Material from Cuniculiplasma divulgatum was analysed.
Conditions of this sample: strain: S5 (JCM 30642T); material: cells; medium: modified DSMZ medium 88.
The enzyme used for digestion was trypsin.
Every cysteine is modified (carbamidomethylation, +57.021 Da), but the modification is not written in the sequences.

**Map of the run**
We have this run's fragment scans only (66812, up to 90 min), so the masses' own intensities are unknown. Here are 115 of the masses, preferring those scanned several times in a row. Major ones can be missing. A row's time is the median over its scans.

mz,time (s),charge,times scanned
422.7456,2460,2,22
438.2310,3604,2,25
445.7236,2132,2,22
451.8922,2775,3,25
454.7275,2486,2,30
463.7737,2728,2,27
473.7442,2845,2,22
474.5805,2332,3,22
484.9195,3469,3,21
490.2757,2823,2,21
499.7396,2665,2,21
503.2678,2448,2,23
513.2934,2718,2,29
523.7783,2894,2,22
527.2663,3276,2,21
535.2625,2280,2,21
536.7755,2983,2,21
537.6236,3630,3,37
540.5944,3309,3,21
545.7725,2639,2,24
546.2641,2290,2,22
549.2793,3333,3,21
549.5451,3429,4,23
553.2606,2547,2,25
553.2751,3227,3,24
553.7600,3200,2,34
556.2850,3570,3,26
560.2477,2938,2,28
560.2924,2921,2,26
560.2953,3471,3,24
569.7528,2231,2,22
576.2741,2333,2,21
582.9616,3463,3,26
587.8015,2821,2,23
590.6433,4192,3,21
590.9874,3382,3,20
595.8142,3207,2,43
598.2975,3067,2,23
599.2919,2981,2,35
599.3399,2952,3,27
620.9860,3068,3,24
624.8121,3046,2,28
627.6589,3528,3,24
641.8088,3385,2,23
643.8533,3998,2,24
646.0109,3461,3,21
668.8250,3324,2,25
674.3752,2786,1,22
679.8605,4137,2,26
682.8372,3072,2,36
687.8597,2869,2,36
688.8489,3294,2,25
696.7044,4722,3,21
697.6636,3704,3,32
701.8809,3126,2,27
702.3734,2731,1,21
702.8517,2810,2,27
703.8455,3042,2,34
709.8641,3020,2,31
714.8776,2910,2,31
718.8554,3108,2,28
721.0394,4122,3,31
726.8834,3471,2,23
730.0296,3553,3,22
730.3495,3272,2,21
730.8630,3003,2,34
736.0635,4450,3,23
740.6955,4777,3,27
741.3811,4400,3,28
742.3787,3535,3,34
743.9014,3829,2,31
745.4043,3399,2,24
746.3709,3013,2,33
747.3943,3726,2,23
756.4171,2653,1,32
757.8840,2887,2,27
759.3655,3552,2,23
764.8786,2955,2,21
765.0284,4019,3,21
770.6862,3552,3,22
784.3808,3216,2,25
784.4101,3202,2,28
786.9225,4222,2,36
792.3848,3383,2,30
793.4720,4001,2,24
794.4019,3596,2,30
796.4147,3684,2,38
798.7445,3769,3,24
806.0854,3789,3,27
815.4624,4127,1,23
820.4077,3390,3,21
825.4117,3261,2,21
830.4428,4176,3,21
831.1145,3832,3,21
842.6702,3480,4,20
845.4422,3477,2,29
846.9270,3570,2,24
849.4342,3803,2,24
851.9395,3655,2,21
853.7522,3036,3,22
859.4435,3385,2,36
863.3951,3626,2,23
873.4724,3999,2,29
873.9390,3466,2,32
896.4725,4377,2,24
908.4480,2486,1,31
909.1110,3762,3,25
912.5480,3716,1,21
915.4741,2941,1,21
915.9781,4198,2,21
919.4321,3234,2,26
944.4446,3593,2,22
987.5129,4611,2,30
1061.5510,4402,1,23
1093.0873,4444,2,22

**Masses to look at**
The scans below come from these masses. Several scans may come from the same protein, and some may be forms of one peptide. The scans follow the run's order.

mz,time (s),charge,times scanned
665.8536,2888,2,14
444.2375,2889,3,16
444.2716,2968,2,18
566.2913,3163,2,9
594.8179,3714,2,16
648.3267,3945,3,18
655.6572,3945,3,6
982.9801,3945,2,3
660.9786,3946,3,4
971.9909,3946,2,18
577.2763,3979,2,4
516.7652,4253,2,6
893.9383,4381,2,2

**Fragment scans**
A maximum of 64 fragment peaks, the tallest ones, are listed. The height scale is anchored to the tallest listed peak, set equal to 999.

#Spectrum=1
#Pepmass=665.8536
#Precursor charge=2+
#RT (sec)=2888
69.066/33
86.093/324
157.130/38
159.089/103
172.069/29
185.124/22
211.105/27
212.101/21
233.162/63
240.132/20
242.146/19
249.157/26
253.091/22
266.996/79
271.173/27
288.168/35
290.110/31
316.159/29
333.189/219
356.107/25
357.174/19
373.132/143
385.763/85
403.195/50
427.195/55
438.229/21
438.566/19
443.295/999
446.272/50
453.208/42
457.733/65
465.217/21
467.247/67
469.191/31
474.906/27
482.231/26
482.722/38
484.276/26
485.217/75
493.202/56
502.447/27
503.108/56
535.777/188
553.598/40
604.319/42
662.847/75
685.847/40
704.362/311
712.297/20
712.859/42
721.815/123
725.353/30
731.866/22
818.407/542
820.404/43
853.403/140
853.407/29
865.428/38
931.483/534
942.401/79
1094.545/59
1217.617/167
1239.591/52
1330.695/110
Interpretation: IFSEIDHSIAAK
Assignment confidence: good, 90%
Peak annotations:
m/z 535.777: y10++
m/z 1217.617: y11+
m/z 465.217: b8++
m/z 233.162: a2+
m/z 1330.695: prec+

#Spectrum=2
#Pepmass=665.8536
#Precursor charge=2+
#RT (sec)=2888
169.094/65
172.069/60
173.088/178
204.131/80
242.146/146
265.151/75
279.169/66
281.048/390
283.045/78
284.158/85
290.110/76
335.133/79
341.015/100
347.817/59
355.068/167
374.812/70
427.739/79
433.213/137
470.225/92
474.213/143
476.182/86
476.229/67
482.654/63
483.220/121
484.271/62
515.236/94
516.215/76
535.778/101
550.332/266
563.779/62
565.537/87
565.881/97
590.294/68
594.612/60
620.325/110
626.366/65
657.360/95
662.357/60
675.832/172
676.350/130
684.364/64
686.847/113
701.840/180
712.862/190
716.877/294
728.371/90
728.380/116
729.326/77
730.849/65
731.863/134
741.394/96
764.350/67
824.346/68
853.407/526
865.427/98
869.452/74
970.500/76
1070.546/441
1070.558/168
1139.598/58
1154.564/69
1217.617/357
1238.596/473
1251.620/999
Interpretation: IFSEIDHSIAAK
Assignment confidence: good, 90%
Peak annotations:
m/z 626.366: y6+
m/z 741.394: y7+
m/z 427.739: y8++
m/z 1070.546: y10+
m/z 535.778: y10++
m/z 1217.617: y11+

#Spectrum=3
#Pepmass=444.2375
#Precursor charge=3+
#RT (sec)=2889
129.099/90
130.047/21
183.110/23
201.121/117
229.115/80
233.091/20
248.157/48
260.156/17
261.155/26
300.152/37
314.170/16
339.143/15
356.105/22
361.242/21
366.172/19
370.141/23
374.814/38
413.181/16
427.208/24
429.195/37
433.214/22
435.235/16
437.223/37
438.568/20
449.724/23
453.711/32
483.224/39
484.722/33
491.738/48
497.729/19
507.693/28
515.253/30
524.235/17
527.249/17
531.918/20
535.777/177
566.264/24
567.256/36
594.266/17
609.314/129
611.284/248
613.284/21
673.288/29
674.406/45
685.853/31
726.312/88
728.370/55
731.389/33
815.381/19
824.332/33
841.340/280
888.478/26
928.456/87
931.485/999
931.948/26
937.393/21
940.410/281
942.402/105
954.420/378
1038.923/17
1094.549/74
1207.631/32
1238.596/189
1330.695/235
Interpretation: IFSEIDHSIAAK
Assignment confidence: tentative, 60%
Peak annotations:
m/z 535.777: y10++
m/z 609.314: y11++
m/z 261.155: b2+
m/z 201.121: y2-NH3+
m/z 438.568: prec-NH3+++
m/z 1330.695: prec+

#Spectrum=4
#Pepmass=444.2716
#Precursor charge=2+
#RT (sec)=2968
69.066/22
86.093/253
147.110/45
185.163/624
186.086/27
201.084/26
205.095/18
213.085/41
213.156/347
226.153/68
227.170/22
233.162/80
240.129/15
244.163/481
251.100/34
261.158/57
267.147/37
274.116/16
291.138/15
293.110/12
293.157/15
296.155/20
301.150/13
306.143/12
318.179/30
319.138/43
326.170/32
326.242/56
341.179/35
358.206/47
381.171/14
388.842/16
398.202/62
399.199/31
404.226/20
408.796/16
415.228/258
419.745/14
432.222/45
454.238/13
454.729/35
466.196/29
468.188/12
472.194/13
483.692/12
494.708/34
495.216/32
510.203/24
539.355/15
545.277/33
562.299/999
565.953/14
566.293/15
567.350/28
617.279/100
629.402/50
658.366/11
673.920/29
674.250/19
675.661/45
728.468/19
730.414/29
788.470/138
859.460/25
Interpretation: VIIFGNPK
Assignment confidence: firm, 99%
Peak annotations:
m/z 244.163: y2+
m/z 358.206: y3+
m/z 415.228: y4+
m/z 562.299: y5+
m/z 788.470: y7+
m/z 213.156: b2+
m/z 326.242: b3+
m/z 226.153: y2-H2O+
m/z 341.179: y3-NH3+
m/z 398.202: y4-NH3+
m/z 545.277: y5-NH3+
m/z 658.366: y6-NH3+
m/z 185.163: a2+
m/z 205.095: int(FG)
m/z 233.162: int(IF-CO)
m/z 261.158: int(IF)
m/z 318.179: int(IFG)
m/z 319.138: int(FGN)
m/z 432.222: int(IFGN)

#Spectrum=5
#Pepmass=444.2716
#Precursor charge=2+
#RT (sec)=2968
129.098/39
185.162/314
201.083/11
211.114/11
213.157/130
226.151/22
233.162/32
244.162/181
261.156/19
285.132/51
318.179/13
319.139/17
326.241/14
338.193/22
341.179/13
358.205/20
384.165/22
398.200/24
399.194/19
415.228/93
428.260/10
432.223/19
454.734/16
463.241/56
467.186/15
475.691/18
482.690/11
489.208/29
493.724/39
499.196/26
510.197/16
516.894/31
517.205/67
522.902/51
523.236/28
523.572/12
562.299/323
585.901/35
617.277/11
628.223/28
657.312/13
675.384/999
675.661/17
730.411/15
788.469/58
The same precursor as scan 4 and at about the same time. Recurring here: that scan's b2+, b3+, y2+, y3+, y4+, y5+ and y7+.
Interpretation: VIIFGNPK
Assignment confidence: firm, 99%
Peak annotations:
m/z 244.162: y2+
m/z 358.205: y3+
m/z 415.228: y4+
m/z 562.299: y5+
m/z 675.384: y6+
m/z 338.193: y6++
m/z 788.469: y7+
m/z 213.157: b2+
m/z 326.241: b3+
m/z 341.179: y3-NH3+
m/z 398.200: y4-NH3+
m/z 185.162: a2+
m/z 233.162: int(IF-CO)
m/z 261.156: int(IF)
m/z 318.179: int(IFG)
m/z 319.139: int(FGN)
m/z 432.223: int(IFGN)

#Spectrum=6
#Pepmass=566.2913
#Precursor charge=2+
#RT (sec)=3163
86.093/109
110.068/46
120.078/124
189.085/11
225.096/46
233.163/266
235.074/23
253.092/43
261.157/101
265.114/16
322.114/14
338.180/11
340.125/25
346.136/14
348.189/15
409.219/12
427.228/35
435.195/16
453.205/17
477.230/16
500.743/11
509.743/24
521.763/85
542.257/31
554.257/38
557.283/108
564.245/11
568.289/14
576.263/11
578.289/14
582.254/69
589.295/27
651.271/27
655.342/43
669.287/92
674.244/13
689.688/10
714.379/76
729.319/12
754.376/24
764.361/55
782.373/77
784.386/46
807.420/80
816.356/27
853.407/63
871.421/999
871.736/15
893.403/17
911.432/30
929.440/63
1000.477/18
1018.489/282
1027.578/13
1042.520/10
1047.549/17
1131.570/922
Against scan 2, this peptide measures about 199.12 Da lighter. Shifted by that mass: that scan's y7+ to 542.257 (y5+ here), y10+ to 871.421 (y8+ here), y11+ to 1018.489 (y9+ here).
Interpretation: IFSEIDHSIA
Assignment confidence: firm, 99%
Peak annotations:
m/z 427.228: y4+
m/z 542.257: y5+
m/z 655.342: y6+
m/z 784.386: y7+
m/z 871.421: y8+
m/z 1018.489: y9+
m/z 509.743: y9++
m/z 261.157: b2+
m/z 348.189: b3+
m/z 477.230: b4+
m/z 929.440: b8+
m/z 1042.520: b9+
m/z 521.763: b9++
m/z 409.219: y4-H2O+
m/z 853.407: y8-H2O+
m/z 1000.477: y9-H2O+
m/z 500.743: y9-H2O++
m/z 911.432: b8-H2O+
m/z 233.163: a2+
m/z 557.283: prec-H2O++
m/z 1131.570: prec+
m/z 225.096: int(HS)
m/z 253.092: int(DH)
m/z 322.114: int(DHS-H2O)
m/z 338.180: int(HSI)
m/z 340.125: int(DHS)

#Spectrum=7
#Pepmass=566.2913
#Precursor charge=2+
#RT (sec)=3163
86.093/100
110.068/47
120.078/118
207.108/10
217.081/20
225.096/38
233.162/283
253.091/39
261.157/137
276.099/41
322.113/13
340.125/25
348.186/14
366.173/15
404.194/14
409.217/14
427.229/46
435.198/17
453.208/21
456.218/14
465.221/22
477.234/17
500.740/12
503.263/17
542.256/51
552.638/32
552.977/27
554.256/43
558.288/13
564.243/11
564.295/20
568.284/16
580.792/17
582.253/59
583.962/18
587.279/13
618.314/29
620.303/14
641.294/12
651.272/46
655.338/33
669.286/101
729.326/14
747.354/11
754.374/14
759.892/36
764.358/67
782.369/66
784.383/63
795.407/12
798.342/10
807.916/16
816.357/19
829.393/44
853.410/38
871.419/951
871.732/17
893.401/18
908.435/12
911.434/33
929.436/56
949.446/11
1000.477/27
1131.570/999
The same precursor as scan 6 and at about the same time. Shared peaks include scan 6's b2+, b4+, b8+, y4+, y5+, y6+, y7+ and y8+.
Interpretation: IFSEIDHSIA
Assignment confidence: firm, 99%
Peak annotations:
m/z 427.229: y4+
m/z 542.256: y5+
m/z 655.338: y6+
m/z 784.383: y7+
m/z 871.419: y8+
m/z 261.157: b2+
m/z 477.234: b4+
m/z 929.436: b8+
m/z 465.221: b8++
m/z 409.217: y4-H2O+
m/z 853.410: y8-H2O+
m/z 1000.477: y9-H2O+
m/z 500.740: y9-H2O++
m/z 911.434: b8-H2O+
m/z 456.218: b8-H2O++
m/z 233.162: a2+
m/z 1131.570: prec+
m/z 217.081: int(SE)
m/z 225.096: int(HS)
m/z 253.091: int(DH)
m/z 322.113: int(DHS-H2O)
m/z 340.125: int(DHS)
m/z 366.173: int(IDH)
m/z 453.208: int(IDHS)
m/z 120.078: immonium F

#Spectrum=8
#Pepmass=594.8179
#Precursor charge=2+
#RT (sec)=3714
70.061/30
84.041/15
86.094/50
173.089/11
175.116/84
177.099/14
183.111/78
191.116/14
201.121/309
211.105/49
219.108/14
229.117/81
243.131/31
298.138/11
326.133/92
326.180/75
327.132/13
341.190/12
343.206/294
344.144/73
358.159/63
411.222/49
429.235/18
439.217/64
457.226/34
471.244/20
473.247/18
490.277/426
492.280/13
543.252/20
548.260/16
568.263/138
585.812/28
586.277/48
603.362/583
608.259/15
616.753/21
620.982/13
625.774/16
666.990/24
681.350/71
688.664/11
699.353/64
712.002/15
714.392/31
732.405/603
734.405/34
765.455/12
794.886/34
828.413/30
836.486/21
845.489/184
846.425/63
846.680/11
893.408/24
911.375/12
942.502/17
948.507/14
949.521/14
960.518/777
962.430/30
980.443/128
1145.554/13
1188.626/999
Interpretation: EVDLELFPAR
Assignment confidence: firm, 99%
Peak annotations:
m/z 175.116: y1+
m/z 343.206: y3+
m/z 490.277: y4+
m/z 603.362: y5+
m/z 732.405: y6+
m/z 845.489: y7+
m/z 960.518: y8+
m/z 229.117: b2+
m/z 344.144: b3+
m/z 457.226: b4+
m/z 586.277: b5+
m/z 699.353: b6+
m/z 846.425: b7+
m/z 326.180: y3-NH3+
m/z 473.247: y4-NH3+
m/z 714.392: y6-H2O+
m/z 942.502: y8-H2O+
m/z 211.105: b2-H2O+
m/z 326.133: b3-H2O+
m/z 439.217: b4-H2O+
m/z 568.263: b5-H2O+
m/z 681.350: b6-H2O+
m/z 828.413: b7-H2O+
m/z 201.121: a2+
m/z 429.235: a4+
m/z 585.812: prec-H2O++
m/z 1188.626: prec+
m/z 358.159: int(DLE)
m/z 471.244: int(DLEL)
m/z 86.094: immonium L/I

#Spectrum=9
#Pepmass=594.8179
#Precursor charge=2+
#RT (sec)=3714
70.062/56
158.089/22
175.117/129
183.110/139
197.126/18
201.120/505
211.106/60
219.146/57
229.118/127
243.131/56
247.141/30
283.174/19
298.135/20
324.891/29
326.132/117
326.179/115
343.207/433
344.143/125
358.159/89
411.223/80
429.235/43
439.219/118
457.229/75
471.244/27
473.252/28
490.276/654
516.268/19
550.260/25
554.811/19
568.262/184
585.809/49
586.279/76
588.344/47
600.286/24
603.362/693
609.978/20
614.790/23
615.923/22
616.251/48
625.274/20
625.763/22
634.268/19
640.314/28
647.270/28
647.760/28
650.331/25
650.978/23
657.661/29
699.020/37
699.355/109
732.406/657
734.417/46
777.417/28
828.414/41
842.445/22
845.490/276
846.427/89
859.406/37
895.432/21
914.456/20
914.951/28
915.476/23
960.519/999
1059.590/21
Same precursor as scan 8 and at about the same time. The peaks in common include scan 8's b7+, y1+, y3+, y4+, y5+, y6+, y7+ and y8+.
Interpretation: EVDLELFPAR
Assignment confidence: firm, 99%
Peak annotations:
m/z 175.117: y1+
m/z 343.207: y3+
m/z 490.276: y4+
m/z 603.362: y5+
m/z 732.406: y6+
m/z 845.490: y7+
m/z 960.519: y8+
m/z 1059.590: y9+
m/z 229.118: b2+
m/z 344.143: b3+
m/z 457.229: b4+
m/z 586.279: b5+
m/z 699.355: b6+
m/z 846.427: b7+
m/z 158.089: y1-NH3+
m/z 326.179: y3-NH3+
m/z 473.252: y4-NH3+
m/z 211.106: b2-H2O+
m/z 326.132: b3-H2O+
m/z 439.219: b4-H2O+
m/z 568.262: b5-H2O+
m/z 828.414: b7-H2O+
m/z 201.120: a2+
m/z 429.235: a4+
m/z 585.809: prec-H2O++
m/z 358.159: int(DLE)
m/z 471.244: int(DLEL)

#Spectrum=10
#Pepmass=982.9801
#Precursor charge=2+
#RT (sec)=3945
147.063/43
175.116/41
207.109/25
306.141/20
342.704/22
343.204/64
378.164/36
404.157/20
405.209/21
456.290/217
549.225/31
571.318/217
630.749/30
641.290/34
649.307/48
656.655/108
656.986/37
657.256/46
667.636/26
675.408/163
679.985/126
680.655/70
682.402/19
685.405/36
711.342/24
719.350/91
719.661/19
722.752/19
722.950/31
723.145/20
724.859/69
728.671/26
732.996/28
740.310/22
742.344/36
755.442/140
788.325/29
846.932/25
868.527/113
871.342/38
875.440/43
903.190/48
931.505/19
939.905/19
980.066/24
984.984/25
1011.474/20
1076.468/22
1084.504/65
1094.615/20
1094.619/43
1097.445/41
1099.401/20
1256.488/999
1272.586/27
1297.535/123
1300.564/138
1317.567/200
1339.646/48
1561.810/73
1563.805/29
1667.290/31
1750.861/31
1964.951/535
Interpretation: unassigned

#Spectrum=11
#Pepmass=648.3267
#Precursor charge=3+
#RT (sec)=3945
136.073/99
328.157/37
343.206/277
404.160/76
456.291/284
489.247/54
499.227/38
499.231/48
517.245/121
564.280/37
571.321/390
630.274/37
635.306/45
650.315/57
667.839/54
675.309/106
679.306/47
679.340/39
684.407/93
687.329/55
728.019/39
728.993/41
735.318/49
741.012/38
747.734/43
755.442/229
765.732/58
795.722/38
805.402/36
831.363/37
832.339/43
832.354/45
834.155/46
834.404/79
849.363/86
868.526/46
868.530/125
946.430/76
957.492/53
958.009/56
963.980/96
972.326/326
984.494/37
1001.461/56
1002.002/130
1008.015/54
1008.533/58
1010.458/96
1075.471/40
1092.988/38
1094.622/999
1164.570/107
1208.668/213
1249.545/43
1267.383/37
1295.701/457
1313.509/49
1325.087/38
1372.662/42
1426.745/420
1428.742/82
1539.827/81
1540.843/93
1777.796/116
Interpretation: GGTGMIMSNPELAIDLPAR
Assignment confidence: firm, 99%
Peak annotations:
m/z 343.206: y3+
m/z 456.291: y4+
m/z 571.321: y5+
m/z 684.407: y6+
m/z 755.442: y7+
m/z 868.526: y8+
m/z 1094.622: y10+
m/z 1208.668: y11+
m/z 1295.701: y12+
m/z 1426.745: y13+
m/z 1539.827: y14+
m/z 404.160: b5+
m/z 517.245: b6+
m/z 735.318: b8+
m/z 849.363: b9+
m/z 1075.471: b11+
m/z 1372.662: b14+
m/z 499.231: b6-H2O+
m/z 630.274: b7-H2O+
m/z 832.339: b9-NH3+
m/z 489.247: a6+
m/z 1540.843: y14+ M+1

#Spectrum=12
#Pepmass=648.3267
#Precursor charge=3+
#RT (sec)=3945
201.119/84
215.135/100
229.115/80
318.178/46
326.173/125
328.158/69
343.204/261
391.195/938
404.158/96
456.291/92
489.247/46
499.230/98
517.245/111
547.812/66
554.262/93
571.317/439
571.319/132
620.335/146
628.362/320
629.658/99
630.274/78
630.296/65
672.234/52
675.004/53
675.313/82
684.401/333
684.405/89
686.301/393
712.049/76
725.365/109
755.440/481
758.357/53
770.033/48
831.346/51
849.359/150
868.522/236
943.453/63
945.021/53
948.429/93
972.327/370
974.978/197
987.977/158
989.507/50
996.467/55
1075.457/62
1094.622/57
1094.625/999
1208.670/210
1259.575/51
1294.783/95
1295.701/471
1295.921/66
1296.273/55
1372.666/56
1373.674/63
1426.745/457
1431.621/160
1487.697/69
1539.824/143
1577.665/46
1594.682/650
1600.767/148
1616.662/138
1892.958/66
Same precursor as scan 11 and at about the same time. The peaks in common include that scan's y6+, y7+, y8+, y10+, y11+, y12+, y13+ and y14+.
Interpretation: GGTGMIMSNPELAIDLPAR
Assignment confidence: firm, 99%
Peak annotations:
m/z 343.204: y3+
m/z 456.291: y4+
m/z 571.319: y5+
m/z 684.405: y6+
m/z 755.440: y7+
m/z 868.522: y8+
m/z 1094.622: y10+
m/z 547.812: y10++
m/z 1208.670: y11+
m/z 1295.701: y12+
m/z 1426.745: y13+
m/z 1539.824: y14+
m/z 404.158: b5+
m/z 517.245: b6+
m/z 849.359: b9+
m/z 1075.457: b11+
m/z 1259.575: b13+
m/z 1372.666: b14+
m/z 1487.697: b15+
m/z 1600.767: b16+
m/z 499.230: b6-H2O+
m/z 630.274: b7-H2O+
m/z 831.346: b9-H2O+
m/z 489.247: a6+
m/z 326.173: int(DLP)
m/z 1373.674: b14+ M+1

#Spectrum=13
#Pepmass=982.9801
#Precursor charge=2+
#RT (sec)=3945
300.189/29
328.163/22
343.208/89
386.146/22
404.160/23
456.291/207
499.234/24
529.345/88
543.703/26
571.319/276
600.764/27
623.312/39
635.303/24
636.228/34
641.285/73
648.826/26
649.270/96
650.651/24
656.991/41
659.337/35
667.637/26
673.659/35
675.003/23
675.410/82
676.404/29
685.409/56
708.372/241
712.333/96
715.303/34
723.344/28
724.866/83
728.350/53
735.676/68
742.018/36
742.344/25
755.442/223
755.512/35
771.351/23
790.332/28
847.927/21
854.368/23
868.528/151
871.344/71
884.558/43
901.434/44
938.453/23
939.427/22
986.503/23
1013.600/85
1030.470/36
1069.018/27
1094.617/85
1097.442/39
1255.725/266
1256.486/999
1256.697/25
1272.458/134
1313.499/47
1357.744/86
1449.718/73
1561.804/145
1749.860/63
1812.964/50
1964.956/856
Interpretation: not identified

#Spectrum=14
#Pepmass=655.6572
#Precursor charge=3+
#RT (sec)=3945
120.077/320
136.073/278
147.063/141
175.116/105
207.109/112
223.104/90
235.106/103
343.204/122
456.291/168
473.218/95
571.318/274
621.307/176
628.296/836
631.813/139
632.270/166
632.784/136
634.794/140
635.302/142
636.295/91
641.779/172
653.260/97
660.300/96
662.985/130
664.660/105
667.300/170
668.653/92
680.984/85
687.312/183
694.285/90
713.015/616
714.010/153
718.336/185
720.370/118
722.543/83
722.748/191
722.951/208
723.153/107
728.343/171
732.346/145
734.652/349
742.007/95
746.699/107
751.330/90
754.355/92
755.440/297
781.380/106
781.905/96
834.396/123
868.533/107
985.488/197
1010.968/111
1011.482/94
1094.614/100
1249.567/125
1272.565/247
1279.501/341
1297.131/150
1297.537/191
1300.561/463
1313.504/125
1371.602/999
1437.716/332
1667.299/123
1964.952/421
Interpretation: GGTGMIMSNPELAIDLPAR + a sodium ion in place of a proton (+21.982 Da) (site open)
Assignment confidence: tentative, 40%
Peak annotations:
m/z 175.116: y1+
m/z 343.204: y3+
m/z 456.291: y4+
m/z 571.318: y5+
m/z 755.440: y7+
m/z 868.533: y8+
m/z 1964.952: prec+

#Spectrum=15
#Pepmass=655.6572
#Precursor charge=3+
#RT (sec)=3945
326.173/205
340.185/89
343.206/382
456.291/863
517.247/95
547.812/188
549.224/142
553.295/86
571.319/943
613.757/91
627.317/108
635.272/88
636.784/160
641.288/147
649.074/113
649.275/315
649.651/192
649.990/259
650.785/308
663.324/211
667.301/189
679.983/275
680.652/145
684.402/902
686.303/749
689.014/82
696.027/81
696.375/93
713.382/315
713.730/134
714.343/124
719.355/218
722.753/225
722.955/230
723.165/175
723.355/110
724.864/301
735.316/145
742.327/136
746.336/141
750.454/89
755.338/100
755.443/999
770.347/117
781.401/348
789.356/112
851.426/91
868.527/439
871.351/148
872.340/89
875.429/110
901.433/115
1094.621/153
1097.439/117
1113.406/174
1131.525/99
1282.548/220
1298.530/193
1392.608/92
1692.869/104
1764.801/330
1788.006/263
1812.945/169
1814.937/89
Interpretation: no peptide assigned

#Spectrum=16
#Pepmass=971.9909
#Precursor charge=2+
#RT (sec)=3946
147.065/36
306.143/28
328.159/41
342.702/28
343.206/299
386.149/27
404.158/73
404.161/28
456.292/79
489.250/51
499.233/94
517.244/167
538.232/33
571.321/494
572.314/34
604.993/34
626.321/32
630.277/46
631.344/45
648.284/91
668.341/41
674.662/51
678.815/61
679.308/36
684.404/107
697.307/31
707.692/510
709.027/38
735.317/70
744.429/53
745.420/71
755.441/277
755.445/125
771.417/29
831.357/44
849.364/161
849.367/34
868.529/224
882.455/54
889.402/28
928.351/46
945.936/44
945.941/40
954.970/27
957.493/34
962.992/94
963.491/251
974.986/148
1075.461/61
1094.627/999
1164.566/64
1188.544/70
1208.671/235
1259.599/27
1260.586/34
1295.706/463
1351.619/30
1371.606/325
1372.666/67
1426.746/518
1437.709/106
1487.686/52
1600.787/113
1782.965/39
Same neutral mass as scan 11, at another charge and at about the same time. Recurring here: that scan's y5+, y6+, y7+, y8+, y10+, y11+, y12+ and y13+.
Interpretation: GGTGMIMSNPELAIDLPAR
Assignment confidence: firm, 99%
Peak annotations:
m/z 343.206: y3+
m/z 456.292: y4+
m/z 571.321: y5+
m/z 684.404: y6+
m/z 755.441: y7+
m/z 868.529: y8+
m/z 1094.627: y10+
m/z 1208.671: y11+
m/z 1295.706: y12+
m/z 1426.746: y13+
m/z 404.161: b5+
m/z 517.244: b6+
m/z 648.284: b7+
m/z 735.317: b8+
m/z 849.364: b9+
m/z 1075.461: b11+
m/z 1188.544: b12+
m/z 1259.599: b13+
m/z 1372.666: b14+
m/z 1487.686: b15+
m/z 1600.787: b16+
m/z 386.149: b5-H2O+
m/z 499.233: b6-H2O+
m/z 630.277: b7-H2O+
m/z 831.357: b9-H2O+
m/z 489.250: a6+
m/z 962.992: prec-H2O++
m/z 963.491: prec-NH3++

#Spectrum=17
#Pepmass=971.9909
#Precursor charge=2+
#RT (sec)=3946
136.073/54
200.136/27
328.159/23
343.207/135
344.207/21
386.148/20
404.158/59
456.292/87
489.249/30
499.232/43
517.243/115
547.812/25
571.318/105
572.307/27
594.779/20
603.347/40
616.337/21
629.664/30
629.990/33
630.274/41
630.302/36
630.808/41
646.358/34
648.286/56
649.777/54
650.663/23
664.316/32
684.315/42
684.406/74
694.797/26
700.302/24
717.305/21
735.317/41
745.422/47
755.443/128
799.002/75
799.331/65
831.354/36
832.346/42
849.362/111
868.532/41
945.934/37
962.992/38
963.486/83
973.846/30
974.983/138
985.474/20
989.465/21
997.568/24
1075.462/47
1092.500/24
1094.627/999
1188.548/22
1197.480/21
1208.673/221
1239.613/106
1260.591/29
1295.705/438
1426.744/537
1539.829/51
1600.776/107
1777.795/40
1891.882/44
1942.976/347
Same precursor as scan 16 and at about the same time. The peaks in common include scan 16's y5+, y6+, y7+, y8+, y10+, y11+, y12+ and y13+.
Interpretation: GGTGMIMSNPELAIDLPAR
Assignment confidence: firm, 99%
Peak annotations:
m/z 343.207: y3+
m/z 456.292: y4+
m/z 571.318: y5+
m/z 684.406: y6+
m/z 755.443: y7+
m/z 868.532: y8+
m/z 997.568: y9+
m/z 1094.627: y10+
m/z 547.812: y10++
m/z 1208.673: y11+
m/z 1295.705: y12+
m/z 1426.744: y13+
m/z 1539.829: y14+
m/z 404.158: b5+
m/z 517.243: b6+
m/z 648.286: b7+
m/z 735.317: b8+
m/z 849.362: b9+
m/z 1075.462: b11+
m/z 1188.548: b12+
m/z 1600.776: b16+
m/z 386.148: b5-H2O+
m/z 499.232: b6-H2O+
m/z 630.274: b7-H2O+
m/z 717.305: b8-H2O+
m/z 831.354: b9-H2O+
m/z 832.346: b9-NH3+
m/z 489.249: a6+
m/z 962.992: prec-H2O++
m/z 963.486: prec-NH3++
m/z 1942.976: prec+

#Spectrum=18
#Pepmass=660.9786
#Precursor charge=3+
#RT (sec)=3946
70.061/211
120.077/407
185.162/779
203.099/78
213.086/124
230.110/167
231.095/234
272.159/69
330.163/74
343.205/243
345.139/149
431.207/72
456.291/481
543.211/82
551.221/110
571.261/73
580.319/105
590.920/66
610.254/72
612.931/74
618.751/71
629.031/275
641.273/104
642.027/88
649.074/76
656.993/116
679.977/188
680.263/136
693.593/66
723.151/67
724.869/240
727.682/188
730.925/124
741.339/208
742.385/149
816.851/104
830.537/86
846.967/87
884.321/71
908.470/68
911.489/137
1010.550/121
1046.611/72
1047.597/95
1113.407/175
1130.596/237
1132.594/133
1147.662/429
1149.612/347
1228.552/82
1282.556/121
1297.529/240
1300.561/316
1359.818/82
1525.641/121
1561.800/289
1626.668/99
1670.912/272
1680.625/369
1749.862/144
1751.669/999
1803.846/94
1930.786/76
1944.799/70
Interpretation: not identified

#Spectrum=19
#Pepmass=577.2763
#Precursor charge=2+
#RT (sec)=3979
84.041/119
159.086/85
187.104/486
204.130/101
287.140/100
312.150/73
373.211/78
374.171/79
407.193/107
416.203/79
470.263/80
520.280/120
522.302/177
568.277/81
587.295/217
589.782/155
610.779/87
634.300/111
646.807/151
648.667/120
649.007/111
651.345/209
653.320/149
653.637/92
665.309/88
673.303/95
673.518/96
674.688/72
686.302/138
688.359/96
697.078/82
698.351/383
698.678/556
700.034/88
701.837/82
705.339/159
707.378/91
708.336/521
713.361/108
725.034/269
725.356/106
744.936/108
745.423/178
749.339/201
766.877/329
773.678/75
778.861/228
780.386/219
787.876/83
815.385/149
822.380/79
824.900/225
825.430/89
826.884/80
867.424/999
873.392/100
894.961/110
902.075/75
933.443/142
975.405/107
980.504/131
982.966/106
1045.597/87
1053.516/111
Interpretation: (+42.01)-MLSEESFIR
Assignment confidence: good, 90%
Peak annotations:
m/z 522.302: y4+
m/z 651.345: y5+
m/z 780.386: y6+
m/z 867.424: y7+
m/z 980.504: y8+
m/z 287.140: b2+
m/z 374.171: b3+
m/z 568.277: prec-H2O++

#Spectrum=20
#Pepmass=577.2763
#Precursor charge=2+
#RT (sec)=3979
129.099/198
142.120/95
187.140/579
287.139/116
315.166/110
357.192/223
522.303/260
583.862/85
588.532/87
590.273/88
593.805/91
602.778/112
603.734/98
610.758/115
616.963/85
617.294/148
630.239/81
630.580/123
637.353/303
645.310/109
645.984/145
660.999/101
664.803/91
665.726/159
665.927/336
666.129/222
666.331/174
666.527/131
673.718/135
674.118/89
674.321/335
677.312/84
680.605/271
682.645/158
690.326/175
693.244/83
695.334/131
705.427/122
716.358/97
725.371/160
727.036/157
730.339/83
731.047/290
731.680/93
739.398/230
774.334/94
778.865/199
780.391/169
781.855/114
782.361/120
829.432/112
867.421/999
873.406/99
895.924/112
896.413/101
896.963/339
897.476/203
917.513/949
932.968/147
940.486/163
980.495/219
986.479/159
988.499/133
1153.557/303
The same precursor as scan 19 and at about the same time. Shared peaks include that scan's b2+, y4+, y6+, y7+ and y8+.
Interpretation: (+42.01)-MLSEESFIR
Assignment confidence: good, 90%
Peak annotations:
m/z 522.303: y4+
m/z 780.391: y6+
m/z 867.421: y7+
m/z 980.495: y8+
m/z 287.139: b2+
m/z 1153.557: prec+

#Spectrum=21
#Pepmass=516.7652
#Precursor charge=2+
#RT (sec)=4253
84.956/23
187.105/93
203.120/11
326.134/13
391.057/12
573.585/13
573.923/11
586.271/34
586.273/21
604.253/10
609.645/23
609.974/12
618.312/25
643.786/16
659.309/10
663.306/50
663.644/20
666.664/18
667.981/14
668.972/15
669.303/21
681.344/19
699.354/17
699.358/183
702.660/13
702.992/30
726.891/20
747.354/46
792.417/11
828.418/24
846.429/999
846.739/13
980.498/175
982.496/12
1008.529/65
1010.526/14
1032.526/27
Interpretation: EVDLELFPA
Assignment confidence: tentative, 40%
Peak annotations:
m/z 187.105: y2+
m/z 586.271: b5+
m/z 699.358: b6+
m/z 846.429: b7+
m/z 326.134: b3-H2O+
m/z 681.344: b6-H2O+
m/z 828.418: b7-H2O+
m/z 1032.526: prec+

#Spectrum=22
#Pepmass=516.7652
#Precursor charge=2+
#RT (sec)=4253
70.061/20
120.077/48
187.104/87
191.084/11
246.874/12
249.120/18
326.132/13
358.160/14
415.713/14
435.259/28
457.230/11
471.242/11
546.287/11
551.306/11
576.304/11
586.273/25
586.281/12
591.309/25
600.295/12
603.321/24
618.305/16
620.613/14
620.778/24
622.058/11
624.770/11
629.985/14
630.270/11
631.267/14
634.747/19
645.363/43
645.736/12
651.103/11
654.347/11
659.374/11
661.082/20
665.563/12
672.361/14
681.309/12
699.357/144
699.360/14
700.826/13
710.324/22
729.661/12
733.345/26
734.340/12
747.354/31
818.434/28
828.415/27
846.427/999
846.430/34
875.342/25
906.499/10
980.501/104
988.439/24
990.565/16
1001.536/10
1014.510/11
Against scan 8, the neutral mass is about 156.11 Da lighter. Recurring here: that scan's b4+, b5+, b6+ and b7+. Moved by the same mass: that scan's y6+ to 576.304 (y5+ here).
Interpretation: EVDLELFPA
Assignment confidence: good, 90%
Peak annotations:
m/z 576.304: y5+
m/z 457.230: b4+
m/z 586.273: b5+
m/z 699.357: b6+
m/z 846.427: b7+
m/z 326.132: b3-H2O+
m/z 828.415: b7-H2O+
m/z 818.434: a7+
m/z 358.160: int(DLE)
m/z 471.242: int(DLEL)

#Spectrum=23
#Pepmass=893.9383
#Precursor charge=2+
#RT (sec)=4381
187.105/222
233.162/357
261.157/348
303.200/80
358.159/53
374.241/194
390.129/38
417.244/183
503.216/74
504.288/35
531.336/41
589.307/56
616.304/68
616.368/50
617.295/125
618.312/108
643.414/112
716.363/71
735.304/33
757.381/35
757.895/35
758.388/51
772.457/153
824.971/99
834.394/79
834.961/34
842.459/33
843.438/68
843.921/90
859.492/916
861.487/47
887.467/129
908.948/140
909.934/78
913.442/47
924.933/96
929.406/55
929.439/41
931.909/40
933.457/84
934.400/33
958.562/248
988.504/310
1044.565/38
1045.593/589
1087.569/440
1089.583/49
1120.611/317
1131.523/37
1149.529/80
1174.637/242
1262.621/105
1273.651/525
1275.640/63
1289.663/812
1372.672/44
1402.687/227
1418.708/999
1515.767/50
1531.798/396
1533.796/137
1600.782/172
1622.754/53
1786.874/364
Interpretation: no reliable match

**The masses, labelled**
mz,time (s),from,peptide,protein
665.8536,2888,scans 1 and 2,IFSEIDHSIAAK,DUF302 domain-containing protein (A0A1N5W1Q0)
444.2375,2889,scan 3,IFSEIDHSIAAK (uncertain),"DUF302 domain-containing protein (A0A1N5W1Q0), if the peptide is right"
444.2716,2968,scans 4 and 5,VIIFGNPK,DUF302 domain-containing protein (A0A1N5W1Q0)
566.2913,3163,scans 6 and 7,IFSEIDHSIA,DUF302 domain-containing protein (A0A1N5W1Q0)
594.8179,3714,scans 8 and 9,EVDLELFPAR,DUF302 domain-containing protein (A0A1N5W1Q0)
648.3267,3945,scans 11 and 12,GGTGMIMSNPELAIDLPAR,DUF302 domain-containing protein (A0A1N5W1Q0)
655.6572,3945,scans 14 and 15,GGTGMIMSNPELAIDLPAR with a sodium ion in place of a proton (+21.982 Da); the site is not settled (only a guess),"DUF302 domain-containing protein (A0A1N5W1Q0), if the peptide is right"
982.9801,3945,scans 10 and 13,unlabelled,-
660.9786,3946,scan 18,unlabelled,-
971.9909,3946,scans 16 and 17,GGTGMIMSNPELAIDLPAR,DUF302 domain-containing protein (A0A1N5W1Q0)
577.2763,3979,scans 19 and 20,(+42.01)-MLSEESFIR,DUF302 domain-containing protein (A0A1N5W1Q0)
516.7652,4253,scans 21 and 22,EVDLELFPA,DUF302 domain-containing protein (A0A1N5W1Q0)
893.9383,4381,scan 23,unlabelled,-

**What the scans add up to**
- Scans 1, 2, 4, 5, 6, 7, 8, 9, 11, 12, 16, 17, 19, 20 and 22: 7 peptides of DUF302 domain-containing protein (CPM_1598, A0A1N5W1Q0). These scans cover residues 1-9 and 34-82 of its 134 residues. Scans 3, 14 and 21 may belong here too.